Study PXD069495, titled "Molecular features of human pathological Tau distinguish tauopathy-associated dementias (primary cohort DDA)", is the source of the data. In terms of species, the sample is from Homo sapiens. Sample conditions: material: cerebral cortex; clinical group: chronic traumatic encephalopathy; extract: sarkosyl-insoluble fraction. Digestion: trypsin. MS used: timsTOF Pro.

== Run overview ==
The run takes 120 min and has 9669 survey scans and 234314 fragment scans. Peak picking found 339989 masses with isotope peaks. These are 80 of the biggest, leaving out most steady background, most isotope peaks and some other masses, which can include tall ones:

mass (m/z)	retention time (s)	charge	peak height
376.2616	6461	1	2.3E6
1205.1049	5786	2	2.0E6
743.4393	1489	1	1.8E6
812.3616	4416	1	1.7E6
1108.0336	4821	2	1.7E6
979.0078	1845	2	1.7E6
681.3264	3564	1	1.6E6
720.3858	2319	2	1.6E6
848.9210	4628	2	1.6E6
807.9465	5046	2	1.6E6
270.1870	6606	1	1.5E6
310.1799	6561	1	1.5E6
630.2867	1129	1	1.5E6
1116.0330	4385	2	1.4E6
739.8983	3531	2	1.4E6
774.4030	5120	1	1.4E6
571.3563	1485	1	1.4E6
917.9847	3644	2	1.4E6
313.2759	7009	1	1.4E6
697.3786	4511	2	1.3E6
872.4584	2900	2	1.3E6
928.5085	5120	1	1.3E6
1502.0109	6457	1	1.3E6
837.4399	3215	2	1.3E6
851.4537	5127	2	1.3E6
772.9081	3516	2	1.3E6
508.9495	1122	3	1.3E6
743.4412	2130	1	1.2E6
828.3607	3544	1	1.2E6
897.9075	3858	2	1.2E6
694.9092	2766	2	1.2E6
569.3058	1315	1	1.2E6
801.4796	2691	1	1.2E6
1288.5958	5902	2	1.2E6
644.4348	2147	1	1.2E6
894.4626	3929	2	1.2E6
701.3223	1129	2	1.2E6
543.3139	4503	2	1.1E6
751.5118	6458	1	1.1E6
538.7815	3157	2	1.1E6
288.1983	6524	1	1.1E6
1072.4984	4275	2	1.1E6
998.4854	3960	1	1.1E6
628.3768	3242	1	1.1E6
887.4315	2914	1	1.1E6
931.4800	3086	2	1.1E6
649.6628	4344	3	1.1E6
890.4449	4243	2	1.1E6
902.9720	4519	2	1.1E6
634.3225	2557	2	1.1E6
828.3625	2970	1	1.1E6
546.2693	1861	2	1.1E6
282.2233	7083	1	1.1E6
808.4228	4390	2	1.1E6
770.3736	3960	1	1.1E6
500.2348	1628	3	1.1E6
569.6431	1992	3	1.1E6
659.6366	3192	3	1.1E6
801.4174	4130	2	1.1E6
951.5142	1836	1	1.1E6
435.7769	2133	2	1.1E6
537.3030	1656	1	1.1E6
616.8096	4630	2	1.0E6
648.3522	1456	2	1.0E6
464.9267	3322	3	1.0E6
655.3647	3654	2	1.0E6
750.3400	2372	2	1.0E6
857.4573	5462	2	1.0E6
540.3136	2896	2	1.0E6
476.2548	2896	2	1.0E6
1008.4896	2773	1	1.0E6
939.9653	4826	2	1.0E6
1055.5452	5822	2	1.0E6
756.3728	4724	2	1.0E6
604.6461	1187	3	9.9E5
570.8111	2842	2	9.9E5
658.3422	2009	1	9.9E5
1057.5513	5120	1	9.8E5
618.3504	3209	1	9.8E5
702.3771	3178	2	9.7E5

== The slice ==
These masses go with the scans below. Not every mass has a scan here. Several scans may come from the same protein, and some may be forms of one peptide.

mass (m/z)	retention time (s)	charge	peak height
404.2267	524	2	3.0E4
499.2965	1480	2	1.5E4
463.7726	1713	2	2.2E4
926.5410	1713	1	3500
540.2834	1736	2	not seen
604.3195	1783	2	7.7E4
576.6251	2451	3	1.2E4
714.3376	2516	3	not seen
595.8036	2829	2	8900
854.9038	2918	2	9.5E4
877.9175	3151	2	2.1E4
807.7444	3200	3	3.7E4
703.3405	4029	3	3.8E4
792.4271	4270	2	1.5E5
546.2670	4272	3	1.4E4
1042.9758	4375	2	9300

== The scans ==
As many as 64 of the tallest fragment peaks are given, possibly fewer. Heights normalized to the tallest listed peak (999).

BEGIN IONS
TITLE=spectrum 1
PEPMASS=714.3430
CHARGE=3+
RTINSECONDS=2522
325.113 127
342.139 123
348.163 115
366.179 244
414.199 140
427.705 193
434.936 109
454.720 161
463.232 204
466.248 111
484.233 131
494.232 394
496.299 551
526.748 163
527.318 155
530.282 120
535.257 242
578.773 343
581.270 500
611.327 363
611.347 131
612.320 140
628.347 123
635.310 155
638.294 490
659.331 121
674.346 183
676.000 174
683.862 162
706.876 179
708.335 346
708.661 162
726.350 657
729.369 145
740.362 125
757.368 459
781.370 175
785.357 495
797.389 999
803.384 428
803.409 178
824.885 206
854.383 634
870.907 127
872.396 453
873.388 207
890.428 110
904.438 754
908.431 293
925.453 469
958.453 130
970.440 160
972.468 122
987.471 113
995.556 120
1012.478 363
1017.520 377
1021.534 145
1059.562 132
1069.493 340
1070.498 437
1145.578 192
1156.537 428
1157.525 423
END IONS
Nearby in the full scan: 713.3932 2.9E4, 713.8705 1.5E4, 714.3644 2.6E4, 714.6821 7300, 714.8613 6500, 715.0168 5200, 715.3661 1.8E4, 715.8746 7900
Suggested sequence: N[Deamidated]LHQSGFSLSGSQADDHIAR [near certain]
Fragment ions:
348.163 → b3-H2O
366.179 → b3
454.720 → y8-NH3 2+
463.232 → y8 2+
484.233 → b9-H2O 2+
494.232 → b4
496.299 → y4
526.748 → y10-NH3 2+
535.257 → y10 2+
578.773 → y11 2+
581.270 → b5
611.327 → y5
635.310 → y12 2+
638.294 → b6
676.000 → y19 3+
708.335 → b14 2+
708.661 → p-NH3 3+
726.350 → y6
757.368 → a7
785.357 → b7
797.389 → y7
854.383 → b8-H2O
872.396 → b8
908.431 → y8-NH3
925.453 → y8
1012.478 → y9
1069.493 → y10
1070.498 → y10 isotope
1156.537 → y11

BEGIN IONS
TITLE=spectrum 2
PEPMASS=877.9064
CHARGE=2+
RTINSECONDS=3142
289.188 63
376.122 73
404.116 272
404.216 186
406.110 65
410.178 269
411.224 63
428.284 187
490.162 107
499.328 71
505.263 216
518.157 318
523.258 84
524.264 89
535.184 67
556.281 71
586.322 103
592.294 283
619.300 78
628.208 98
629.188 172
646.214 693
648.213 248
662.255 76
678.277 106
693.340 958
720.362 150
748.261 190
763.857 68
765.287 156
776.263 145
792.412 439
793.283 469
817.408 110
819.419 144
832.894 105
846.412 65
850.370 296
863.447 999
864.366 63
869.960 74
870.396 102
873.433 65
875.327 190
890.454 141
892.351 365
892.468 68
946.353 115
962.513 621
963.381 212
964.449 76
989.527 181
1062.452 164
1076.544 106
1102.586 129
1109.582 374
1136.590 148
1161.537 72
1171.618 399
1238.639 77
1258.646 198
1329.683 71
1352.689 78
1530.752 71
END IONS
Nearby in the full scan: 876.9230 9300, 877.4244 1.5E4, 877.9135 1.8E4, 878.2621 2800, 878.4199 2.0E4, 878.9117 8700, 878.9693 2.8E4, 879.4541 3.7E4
Suggested sequence: MDENEFVAVTS[Formyl]TNAAK [long shot]; else MDENEFVAVTST[Formyl]NAAK [long shot]
Too few site-determining ions to place the modification firmly.
Fragment ions under the best match:
289.188 → y3
376.122 → b3
490.162 → b4
619.300 → y6
720.362 → y7
748.261 → b6-H2O
819.419 → y8
873.433 → y9-NH3
890.454 → y9
989.527 → y10
1136.590 → y11

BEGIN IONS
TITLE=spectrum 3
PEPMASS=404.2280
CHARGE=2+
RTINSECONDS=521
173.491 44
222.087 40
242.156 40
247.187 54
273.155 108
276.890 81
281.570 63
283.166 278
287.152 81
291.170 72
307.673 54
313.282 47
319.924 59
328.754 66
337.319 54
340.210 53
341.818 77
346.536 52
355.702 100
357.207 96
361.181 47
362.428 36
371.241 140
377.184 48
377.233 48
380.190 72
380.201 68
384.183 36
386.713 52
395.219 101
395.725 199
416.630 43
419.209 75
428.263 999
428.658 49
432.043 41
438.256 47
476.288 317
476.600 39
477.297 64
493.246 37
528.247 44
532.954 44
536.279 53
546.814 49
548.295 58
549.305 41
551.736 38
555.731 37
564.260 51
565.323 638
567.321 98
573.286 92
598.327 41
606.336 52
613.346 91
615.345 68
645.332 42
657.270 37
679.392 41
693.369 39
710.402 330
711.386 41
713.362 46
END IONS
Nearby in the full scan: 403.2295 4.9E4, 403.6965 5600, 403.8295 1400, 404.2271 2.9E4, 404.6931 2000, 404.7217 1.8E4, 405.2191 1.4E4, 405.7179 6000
Suggested sequence: EIHGVPR [very likely]
Fragment ions:
283.166 → y5 2+
371.241 → y3
380.190 → b3
395.219 → p-H2O 2+
419.209 → b4-H2O
428.263 → y4
536.279 → b5
548.295 → y5-NH3
565.323 → y5

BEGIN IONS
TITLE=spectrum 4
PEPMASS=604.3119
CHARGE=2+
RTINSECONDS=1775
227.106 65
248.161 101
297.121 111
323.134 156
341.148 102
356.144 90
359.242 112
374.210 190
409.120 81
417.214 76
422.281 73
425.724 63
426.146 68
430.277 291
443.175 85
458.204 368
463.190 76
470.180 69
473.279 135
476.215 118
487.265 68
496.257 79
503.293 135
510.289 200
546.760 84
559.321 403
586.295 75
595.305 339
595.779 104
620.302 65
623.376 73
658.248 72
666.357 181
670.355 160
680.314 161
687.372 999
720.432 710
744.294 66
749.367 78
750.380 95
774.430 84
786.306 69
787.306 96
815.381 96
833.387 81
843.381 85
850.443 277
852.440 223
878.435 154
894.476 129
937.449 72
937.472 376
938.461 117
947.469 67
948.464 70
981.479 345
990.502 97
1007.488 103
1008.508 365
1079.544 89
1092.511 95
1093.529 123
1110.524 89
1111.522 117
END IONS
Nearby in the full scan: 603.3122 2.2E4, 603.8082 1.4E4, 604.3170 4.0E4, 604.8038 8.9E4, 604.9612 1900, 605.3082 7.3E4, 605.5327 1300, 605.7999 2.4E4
Suggested sequence: QANC[Propionamide]PLYVTK [near certain]
Fragment ions:
248.161 → y2
297.121 → b3-NH3
374.210 → internal PLY
470.180 → b4-H2O
473.279 → internal PLYV
496.257 → y8-NH3 2+
510.289 → y4
595.305 → p-H2O 2+
623.376 → y5
680.314 → b6-H2O
720.432 → y6
843.381 → b7-H2O
894.476 → y7
990.502 → y8-H2O
1008.508 → y8
1079.544 → y9
Likely co-fragmented peptide: EAASYQEALAR (2+, m/z 604.80): y3 359.242, y4 430.277, y5 559.321, y7 850.443, y8 937.472

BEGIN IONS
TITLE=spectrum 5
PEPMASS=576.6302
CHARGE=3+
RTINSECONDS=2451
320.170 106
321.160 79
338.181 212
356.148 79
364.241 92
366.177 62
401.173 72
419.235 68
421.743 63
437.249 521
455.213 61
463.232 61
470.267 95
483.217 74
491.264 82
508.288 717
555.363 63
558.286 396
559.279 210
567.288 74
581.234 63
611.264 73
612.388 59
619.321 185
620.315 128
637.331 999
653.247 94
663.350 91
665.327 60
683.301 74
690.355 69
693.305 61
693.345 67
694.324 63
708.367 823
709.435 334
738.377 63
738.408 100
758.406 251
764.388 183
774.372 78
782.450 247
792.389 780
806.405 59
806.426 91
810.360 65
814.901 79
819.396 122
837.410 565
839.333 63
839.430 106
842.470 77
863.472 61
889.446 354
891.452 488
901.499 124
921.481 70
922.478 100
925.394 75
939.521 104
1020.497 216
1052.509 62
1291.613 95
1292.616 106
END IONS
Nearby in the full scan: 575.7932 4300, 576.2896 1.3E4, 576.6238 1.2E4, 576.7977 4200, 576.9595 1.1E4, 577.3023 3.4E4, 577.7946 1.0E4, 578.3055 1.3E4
Suggested sequence: VLSHPEEVEAEAVYR [near certain]
Fragment ions:
320.170 → y2-H2O
321.160 → y2-NH3
338.181 → y2
419.235 → b4-H2O
437.249 → b4
455.213 → internal PEEV
491.264 → y4-NH3
508.288 → y4
619.321 → y5-H2O
637.331 → y5
663.350 → b6
690.355 → y6-H2O
708.367 → y6
764.388 → a7
774.372 → b7-H2O
792.389 → b7
814.901 → y14 2+
819.396 → y7-H2O
837.410 → y7
891.452 → b8
1020.497 → b9
1291.613 → b12
1292.616 → b12 isotope

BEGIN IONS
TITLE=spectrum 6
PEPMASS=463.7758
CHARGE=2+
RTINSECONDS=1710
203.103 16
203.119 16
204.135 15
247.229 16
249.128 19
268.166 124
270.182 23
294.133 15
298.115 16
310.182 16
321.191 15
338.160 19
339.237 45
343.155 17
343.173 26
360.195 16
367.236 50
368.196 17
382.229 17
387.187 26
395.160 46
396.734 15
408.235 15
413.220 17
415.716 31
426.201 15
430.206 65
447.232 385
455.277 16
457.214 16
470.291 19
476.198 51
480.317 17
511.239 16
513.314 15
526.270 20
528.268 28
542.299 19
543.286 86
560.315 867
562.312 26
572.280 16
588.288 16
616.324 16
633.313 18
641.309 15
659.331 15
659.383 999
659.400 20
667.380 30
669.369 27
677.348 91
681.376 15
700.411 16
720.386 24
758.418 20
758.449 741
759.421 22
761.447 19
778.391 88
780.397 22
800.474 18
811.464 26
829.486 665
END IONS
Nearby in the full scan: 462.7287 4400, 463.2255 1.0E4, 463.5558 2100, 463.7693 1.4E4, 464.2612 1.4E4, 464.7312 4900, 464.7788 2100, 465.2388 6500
Suggested sequence: PAVVISQGR [near certain]
Fragment ions:
268.166 → b3
270.182 → internal AVV
321.191 → y6-H2O 2+
339.237 → a4
343.173 → y3-NH3
360.195 → y3
367.236 → b4
430.206 → y4-NH3
447.232 → y4
480.317 → b5
542.299 → y5-H2O
543.286 → y5-NH3
560.315 → y5
659.383 → y6
758.449 → y7
829.486 → y8

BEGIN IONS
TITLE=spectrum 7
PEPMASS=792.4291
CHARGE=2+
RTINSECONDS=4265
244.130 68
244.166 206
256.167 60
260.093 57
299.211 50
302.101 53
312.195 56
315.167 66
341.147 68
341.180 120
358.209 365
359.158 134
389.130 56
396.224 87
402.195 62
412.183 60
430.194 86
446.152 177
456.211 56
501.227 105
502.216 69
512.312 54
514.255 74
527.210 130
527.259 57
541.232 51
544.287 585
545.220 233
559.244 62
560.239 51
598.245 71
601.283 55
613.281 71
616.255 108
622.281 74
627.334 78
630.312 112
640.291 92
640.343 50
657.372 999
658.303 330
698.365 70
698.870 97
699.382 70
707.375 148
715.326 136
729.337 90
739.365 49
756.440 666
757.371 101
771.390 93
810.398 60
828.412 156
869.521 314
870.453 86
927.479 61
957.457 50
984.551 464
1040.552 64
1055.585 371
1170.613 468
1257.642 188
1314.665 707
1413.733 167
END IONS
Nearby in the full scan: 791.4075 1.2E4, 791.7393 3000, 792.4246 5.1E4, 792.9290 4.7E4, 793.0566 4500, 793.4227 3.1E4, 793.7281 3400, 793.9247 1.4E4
Suggested sequence: VAVGSDADLVIWNPK [near certain]
Fragment ions:
244.130 → internal VGS
244.166 → y2
315.167 → internal AVGS
341.180 → y3-NH3
358.209 → y3
359.158 → internal VGSD
389.130 → internal SDAD
396.224 → b5-H2O
527.259 → y4-NH3
544.287 → y4
640.343 → y5-NH3
657.372 → y5
698.365 → y13-H2O 2+
698.870 → y13-NH3 2+
707.375 → y13 2+
715.326 → b8
756.440 → y6
810.398 → b9-H2O
828.412 → b9
869.521 → y7
927.479 → b10
984.551 → y8
1040.552 → b11
1055.585 → y9
1170.613 → y10
1257.642 → y11
1314.665 → y12
1413.733 → y13

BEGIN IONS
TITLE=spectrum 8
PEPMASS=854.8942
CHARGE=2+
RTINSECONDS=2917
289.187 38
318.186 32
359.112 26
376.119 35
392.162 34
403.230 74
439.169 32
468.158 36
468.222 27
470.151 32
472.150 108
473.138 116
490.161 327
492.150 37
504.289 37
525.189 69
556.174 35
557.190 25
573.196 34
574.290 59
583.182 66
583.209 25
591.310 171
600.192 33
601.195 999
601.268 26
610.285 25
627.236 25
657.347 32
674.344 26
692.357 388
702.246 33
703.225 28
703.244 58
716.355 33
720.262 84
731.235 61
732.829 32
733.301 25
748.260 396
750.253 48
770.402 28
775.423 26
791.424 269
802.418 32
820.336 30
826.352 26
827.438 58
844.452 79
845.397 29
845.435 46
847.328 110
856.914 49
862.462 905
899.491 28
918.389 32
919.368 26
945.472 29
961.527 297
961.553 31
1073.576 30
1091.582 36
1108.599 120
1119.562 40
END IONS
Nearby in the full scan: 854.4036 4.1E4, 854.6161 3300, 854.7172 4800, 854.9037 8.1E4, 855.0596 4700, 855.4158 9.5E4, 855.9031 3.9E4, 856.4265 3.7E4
Suggested sequence: MDENE[Dehydrated]FVAVTSTNAAK [very likely]
Fragment ions:
289.187 → y3
376.119 → b3
403.230 → y4
470.151 → internal DENE[Dehydrated]
472.150 → b4-H2O
473.138 → b4-NH3
490.161 → b4
573.196 → a5
583.182 → b5-H2O
591.310 → y6
601.195 → b5
674.344 → y7-H2O
692.357 → y7
720.262 → a6
731.235 → b6-NH3
748.260 → b6
791.424 → y8
844.452 → y9-H2O
845.435 → y9-NH3
847.328 → b7
862.462 → y9
961.527 → y10
1091.582 → y11-NH3
1108.599 → y11

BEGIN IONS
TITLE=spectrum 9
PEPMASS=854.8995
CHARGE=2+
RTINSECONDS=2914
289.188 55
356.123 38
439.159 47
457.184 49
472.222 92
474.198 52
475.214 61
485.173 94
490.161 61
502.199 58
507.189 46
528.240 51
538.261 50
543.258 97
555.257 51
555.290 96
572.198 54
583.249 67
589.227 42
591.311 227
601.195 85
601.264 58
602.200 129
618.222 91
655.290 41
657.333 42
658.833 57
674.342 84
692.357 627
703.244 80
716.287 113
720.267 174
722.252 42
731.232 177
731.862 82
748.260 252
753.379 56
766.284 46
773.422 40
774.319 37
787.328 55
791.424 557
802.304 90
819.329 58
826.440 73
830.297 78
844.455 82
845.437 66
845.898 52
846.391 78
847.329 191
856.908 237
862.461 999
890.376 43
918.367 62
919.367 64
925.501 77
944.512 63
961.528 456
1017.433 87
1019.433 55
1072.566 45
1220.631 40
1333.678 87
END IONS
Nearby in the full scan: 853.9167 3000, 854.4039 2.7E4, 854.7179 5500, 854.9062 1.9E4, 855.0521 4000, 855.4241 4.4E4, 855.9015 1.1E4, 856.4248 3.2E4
The same precursor as scan 8 and at about the same time. Shared peaks include scan 8's b6, b7, y3, y6, y7, y8, y9 and y10.
Suggested sequence: MDENE[Dehydrated]FVAVTSTNAAK [very likely]
Fragment ions:
289.188 → y3
472.222 → internal NE[Dehydrated]FV
490.161 → b4
591.311 → y6
601.195 → b5
658.833 → y13-NH3 2+
674.342 → y7-H2O
692.357 → y7
720.267 → a6
731.232 → b6-NH3
731.862 → y14 2+
748.260 → b6
773.422 → y8-H2O
791.424 → y8
819.329 → a7
830.297 → b7-NH3
844.455 → y9-H2O
845.437 → y9-NH3
845.898 → p-H2O 2+
847.329 → b7
862.461 → y9
890.376 → a8
918.367 → b8
919.367 → b8 isotope
944.512 → y10-NH3
961.528 → y10
1017.433 → b9
1333.678 → y13

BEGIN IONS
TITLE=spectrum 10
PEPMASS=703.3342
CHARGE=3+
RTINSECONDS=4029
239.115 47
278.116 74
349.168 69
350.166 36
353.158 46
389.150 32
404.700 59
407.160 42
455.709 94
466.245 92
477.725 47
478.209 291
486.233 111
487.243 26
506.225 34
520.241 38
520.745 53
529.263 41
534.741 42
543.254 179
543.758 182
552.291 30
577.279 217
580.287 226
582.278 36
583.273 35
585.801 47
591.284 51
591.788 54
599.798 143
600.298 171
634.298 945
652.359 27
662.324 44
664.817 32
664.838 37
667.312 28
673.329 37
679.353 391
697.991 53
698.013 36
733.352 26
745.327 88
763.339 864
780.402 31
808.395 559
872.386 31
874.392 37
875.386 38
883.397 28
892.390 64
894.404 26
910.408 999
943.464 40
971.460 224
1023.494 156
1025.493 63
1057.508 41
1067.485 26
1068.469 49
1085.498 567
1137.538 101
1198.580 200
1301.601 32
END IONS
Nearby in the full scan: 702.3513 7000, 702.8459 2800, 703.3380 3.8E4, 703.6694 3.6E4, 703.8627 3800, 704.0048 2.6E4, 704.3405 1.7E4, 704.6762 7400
Suggested sequence: THNLNVEYNIFEGVEC[Propionamide]R [near certain]
Fragment ions:
239.115 → b2
278.116 → internal YN
349.168 → y2
353.158 → b3
404.700 → b7 2+
455.709 → y7 2+
466.245 → b4
477.725 → b8-NH3 2+
478.209 → y3
486.233 → b8 2+
506.225 → internal NVEY
520.241 → internal EYNI
534.741 → b9-NH3 2+
543.254 → b9 2+
543.758 → b9 2+ isotope
552.291 → a5
577.279 → y4
580.287 → b5
591.284 → b10-NH3 2+
591.788 → b10-NH3 2+ isotope
599.798 → b10 2+
600.298 → b10 2+ isotope
634.298 → y5
662.324 → b6-NH3
664.817 → b11-NH3 2+
673.329 → b11 2+
679.353 → b6
745.327 → y6-H2O
763.339 → y6
780.402 → a7
808.395 → b7
892.390 → y7-H2O
910.408 → y7
943.464 → a8
971.460 → b8
1023.494 → y8
1057.508 → a9
1067.485 → b9-H2O
1068.469 → b9-NH3
1085.498 → b9
1137.538 → y9
1198.580 → b10

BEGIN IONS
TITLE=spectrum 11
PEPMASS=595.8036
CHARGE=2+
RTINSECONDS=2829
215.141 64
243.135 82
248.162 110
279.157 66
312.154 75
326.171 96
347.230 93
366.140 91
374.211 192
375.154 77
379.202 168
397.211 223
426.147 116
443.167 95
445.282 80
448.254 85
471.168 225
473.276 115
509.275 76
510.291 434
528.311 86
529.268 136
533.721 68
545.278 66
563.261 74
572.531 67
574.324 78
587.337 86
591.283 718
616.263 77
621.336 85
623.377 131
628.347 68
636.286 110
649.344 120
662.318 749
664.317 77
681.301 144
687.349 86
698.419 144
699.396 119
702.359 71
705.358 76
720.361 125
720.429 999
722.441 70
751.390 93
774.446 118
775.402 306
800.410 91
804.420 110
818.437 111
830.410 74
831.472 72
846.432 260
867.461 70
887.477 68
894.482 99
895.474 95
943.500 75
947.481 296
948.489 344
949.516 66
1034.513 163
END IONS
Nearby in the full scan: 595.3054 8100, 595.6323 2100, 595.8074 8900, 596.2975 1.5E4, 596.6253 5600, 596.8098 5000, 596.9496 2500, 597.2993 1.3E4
Compared with scan 4, the neutral mass is about 17.02 Da lighter. The peaks in common include scan 4's y2, y4, y5, y6 and y7.
Suggested sequence: [Gln->pyro-Glu]-QANC[Propionamide]PLYVTK [near certain]
Fragment ions:
248.162 → y2
347.230 → y3
374.211 → internal PLY
471.168 → b4
473.276 → internal PLYV
510.291 → y4
574.324 → internal PLYVT
623.377 → y5
681.301 → b6
720.429 → y6
894.482 → y7

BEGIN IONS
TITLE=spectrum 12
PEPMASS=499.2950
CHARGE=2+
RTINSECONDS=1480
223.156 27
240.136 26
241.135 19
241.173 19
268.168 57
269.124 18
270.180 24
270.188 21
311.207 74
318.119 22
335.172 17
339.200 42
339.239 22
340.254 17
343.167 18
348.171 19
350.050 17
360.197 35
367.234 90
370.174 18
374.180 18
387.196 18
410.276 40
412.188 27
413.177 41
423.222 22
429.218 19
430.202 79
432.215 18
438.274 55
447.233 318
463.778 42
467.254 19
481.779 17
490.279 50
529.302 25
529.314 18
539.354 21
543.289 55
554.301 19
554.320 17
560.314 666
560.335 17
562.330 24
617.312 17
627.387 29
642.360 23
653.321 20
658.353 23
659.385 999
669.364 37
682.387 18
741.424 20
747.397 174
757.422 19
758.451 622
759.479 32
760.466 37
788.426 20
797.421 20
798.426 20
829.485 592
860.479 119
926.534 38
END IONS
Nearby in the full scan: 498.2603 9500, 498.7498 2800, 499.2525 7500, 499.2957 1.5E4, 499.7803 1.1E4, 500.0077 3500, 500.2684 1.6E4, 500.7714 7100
Against scan 6, this peptide measures about 71.04 Da heavier. The peaks in common include that scan's y3, y4, y5, y6, y7 and y8. Moved by the same mass: that scan's b3 to 339.200 (b4 here), b4 to 438.274 (b5 here).
Suggested sequence: APAVVISQGR [near certain]
Fragment ions:
240.136 → b3
270.180 → internal AVV
311.207 → a4
339.200 → b4
343.167 → y3-NH3
360.197 → y3
367.234 → internal PAVV
410.276 → a5
429.218 → y4-H2O
430.202 → y4-NH3
438.274 → b5
447.233 → y4
463.778 → y9 2+
490.279 → p-H2O 2+
543.289 → y5-NH3
560.314 → y5
642.360 → y6-NH3
659.385 → y6
741.424 → y7-NH3
758.451 → y7
829.485 → y8
926.534 → y9

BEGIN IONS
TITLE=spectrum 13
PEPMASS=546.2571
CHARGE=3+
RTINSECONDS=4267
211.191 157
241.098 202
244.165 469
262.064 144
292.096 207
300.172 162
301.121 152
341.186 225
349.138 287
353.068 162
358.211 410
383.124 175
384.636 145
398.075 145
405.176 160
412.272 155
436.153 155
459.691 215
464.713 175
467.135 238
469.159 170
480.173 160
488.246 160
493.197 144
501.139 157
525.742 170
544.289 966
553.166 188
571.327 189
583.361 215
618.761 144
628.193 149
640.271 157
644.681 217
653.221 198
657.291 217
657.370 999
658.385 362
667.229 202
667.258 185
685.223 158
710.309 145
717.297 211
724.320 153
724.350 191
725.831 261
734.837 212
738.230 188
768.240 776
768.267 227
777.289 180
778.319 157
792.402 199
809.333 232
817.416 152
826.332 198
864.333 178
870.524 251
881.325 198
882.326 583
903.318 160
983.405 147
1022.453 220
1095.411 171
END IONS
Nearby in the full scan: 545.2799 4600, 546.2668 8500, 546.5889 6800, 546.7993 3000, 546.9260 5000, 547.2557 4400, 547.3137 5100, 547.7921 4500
Against scan 7, this peptide measures about 52.91 Da heavier. Recurring here: that scan's y2, y3, y4 and y5. Moved by the same mass: that scan's b8 to 768.240, b9 to 881.325.
Suggested sequence: VAVGSDADLVIWNPK and an iron(III) ion in place of three protons (+52.911 Da), position not fixed by the fragments [very likely]
Fragment ions:
244.165 → y2
341.186 → y3-NH3
358.211 → y3
544.289 → y4
653.221 → b7
657.370 → y5
768.240 → b8
881.325 → b9

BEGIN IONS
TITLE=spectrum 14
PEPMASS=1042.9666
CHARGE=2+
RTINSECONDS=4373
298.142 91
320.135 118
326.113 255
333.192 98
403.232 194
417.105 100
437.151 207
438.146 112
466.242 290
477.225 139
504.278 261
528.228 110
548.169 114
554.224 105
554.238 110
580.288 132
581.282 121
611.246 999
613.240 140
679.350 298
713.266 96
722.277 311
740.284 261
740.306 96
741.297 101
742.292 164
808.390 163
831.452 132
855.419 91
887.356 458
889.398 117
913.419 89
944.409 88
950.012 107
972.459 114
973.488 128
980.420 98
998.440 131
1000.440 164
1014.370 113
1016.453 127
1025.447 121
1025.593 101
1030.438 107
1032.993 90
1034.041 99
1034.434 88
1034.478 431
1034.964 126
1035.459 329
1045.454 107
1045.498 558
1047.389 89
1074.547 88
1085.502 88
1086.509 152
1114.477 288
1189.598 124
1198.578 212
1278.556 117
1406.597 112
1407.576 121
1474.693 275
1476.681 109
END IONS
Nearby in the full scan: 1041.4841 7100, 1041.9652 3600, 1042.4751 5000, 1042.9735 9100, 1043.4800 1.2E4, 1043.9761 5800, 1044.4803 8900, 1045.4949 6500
Compared with scan 10, this peptide measures about 23.06 Da lighter. Shared peaks include scan 10's b4, b5, b6, b7, b9 and b10. Moved by the same mass: scan 10's y2 to 326.113, y4 to 554.224, y5 to 611.246, y6 to 740.284, y7 to 887.356.
Suggested sequence: THNLNVEYNIFEGVEC[Trioxidation]R [very likely]
Fragment ions:
326.113 → y2
437.151 → y3-H2O
466.242 → b4
477.225 → b8-H2O 2+
554.224 → y4
580.288 → b5
611.246 → y5
679.350 → b6
722.277 → y6-H2O
740.284 → y6
808.390 → b7
887.356 → y7
1000.440 → y8
1085.502 → b9
1114.477 → y9
1198.578 → b10
1406.597 → y11
1474.693 → b12

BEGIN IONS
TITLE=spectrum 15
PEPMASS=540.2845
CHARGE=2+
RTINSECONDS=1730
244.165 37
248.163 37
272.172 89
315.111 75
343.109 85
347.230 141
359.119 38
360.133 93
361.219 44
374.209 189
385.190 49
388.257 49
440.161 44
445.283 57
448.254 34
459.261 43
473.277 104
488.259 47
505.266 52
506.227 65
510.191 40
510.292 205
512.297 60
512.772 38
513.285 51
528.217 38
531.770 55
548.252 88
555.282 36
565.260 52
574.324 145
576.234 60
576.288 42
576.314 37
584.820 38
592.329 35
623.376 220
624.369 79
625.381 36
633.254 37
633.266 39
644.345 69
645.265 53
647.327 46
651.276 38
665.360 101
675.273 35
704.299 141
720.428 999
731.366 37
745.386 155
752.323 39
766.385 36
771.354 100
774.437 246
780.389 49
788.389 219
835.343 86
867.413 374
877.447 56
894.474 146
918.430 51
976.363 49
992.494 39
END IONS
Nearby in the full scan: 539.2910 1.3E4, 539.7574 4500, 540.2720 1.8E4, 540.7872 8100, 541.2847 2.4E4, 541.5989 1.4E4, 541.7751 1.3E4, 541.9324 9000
Compared with scan 4, the neutral mass is about 128.05 Da lighter. Shared peaks include that scan's y2, y4, y5, y6 and y7.
Suggested sequence: ANC[Propionamide]PLYVTK [near certain]
Fragment ions:
248.163 → y2
343.109 → b3-NH3
347.230 → y3
360.133 → b3
374.209 → internal PLY
385.190 → internal C[Propionamide]PL
440.161 → b4-NH3
473.277 → internal PLYV
510.292 → y4
531.770 → p-NH3 2+
548.252 → internal C[Propionamide]PLY
574.324 → internal PLYVT
623.376 → y5
720.428 → y6
877.447 → y7-NH3
894.474 → y7

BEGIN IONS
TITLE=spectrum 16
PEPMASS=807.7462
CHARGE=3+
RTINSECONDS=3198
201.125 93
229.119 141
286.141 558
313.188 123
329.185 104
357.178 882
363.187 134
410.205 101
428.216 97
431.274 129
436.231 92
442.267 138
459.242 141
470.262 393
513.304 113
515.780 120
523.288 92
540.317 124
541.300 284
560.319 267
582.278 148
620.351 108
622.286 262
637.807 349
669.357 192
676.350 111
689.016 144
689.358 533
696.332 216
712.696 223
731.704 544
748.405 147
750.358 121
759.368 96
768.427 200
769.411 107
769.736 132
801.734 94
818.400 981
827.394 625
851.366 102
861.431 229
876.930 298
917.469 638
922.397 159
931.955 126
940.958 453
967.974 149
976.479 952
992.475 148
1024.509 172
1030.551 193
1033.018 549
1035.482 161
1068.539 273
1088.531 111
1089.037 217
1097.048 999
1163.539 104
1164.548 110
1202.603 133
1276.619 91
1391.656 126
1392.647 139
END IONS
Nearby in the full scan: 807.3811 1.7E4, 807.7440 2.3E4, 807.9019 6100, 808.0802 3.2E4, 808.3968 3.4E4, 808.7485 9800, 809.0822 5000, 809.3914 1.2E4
Suggested sequence: DLGALAQVHAENGDIVEEEQKR [near certain]
Fragment ions:
201.125 → a2
229.119 → b2
286.141 → b3
313.188 → internal LAQ
329.185 → a4
357.178 → b4
431.274 → y3
436.231 → internal AQVH
442.267 → a5
459.242 → y7 2+
470.262 → b5
513.304 → a6
515.780 → y8 2+
523.288 → b6-H2O
541.300 → b6
560.319 → y4
669.357 → b7
689.358 → y5
696.332 → b14 2+
712.696 → y19 3+
731.704 → y20 3+
750.358 → y13-NH3 2+
768.427 → b8
801.734 → p-H2O 3+
818.400 → y6
827.394 → y14 2+
876.930 → y15 2+
917.469 → y7
931.955 → y16-H2O 2+
940.958 → y16 2+
967.974 → y17-NH3 2+
976.479 → y17 2+
1024.509 → y18-NH3 2+
1030.551 → y8
1033.018 → y18 2+
1068.539 → y19 2+
1088.531 → b11-NH3
1097.048 → y20 2+
1202.603 → y10
1276.619 → b13
1391.656 → b14

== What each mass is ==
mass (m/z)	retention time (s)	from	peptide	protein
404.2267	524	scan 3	EIHGVPR	DPYSL4
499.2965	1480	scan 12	APAVVISQGR	DPYSL4
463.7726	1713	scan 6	PAVVISQGR	DPYSL4
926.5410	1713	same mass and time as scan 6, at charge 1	PAVVISQGR	DPYSL4
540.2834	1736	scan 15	ANC[Propionamide]PLYVTK	DPYSL4
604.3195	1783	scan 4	QANC[Propionamide]PLYVTK	DPYSL4
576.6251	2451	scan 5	VLSHPEEVEAEAVYR	DPYSL4
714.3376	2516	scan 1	N[Deamidated]LHQSGFSLSGSQADDHIAR	DPYSL4
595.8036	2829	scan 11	[Gln->pyro-Glu]-QANC[Propionamide]PLYVTK	DPYSL4
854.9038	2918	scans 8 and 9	MDENE[Dehydrated]FVAVTSTNAAK	DPYSL4
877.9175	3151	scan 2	MDENEFVAVTS[Formyl]TNAAK (only a guess)	DPYSL4, if the peptide is right
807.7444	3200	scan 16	DLGALAQVHAENGDIVEEEQKR	DPYSL4
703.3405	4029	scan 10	THNLNVEYNIFEGVEC[Propionamide]R	DPYSL4
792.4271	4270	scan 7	VAVGSDADLVIWNPK	DPYSL4
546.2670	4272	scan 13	VAVGSDADLVIWNPK plus an iron(III) ion in place of three protons (+52.911 Da), site not determined	DPYSL4
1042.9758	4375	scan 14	THNLNVEYNIFEGVEC[Trioxidation]R	DPYSL4

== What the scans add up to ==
- Scans 1, 3, 4, 5, 6, 7, 8, 9, 10, 11, 12, 13, 14, 15 and 16: 11 peptides of Dihydropyrimidinase-related protein 4 (DPYSL4, O14531). These scans cover residues 190-211, 224-238, 245-254, 375-390, 401-415, 424-440, 442-451, 490-496 and 533-552 of its 572 residues. Scan 2 may belong here too.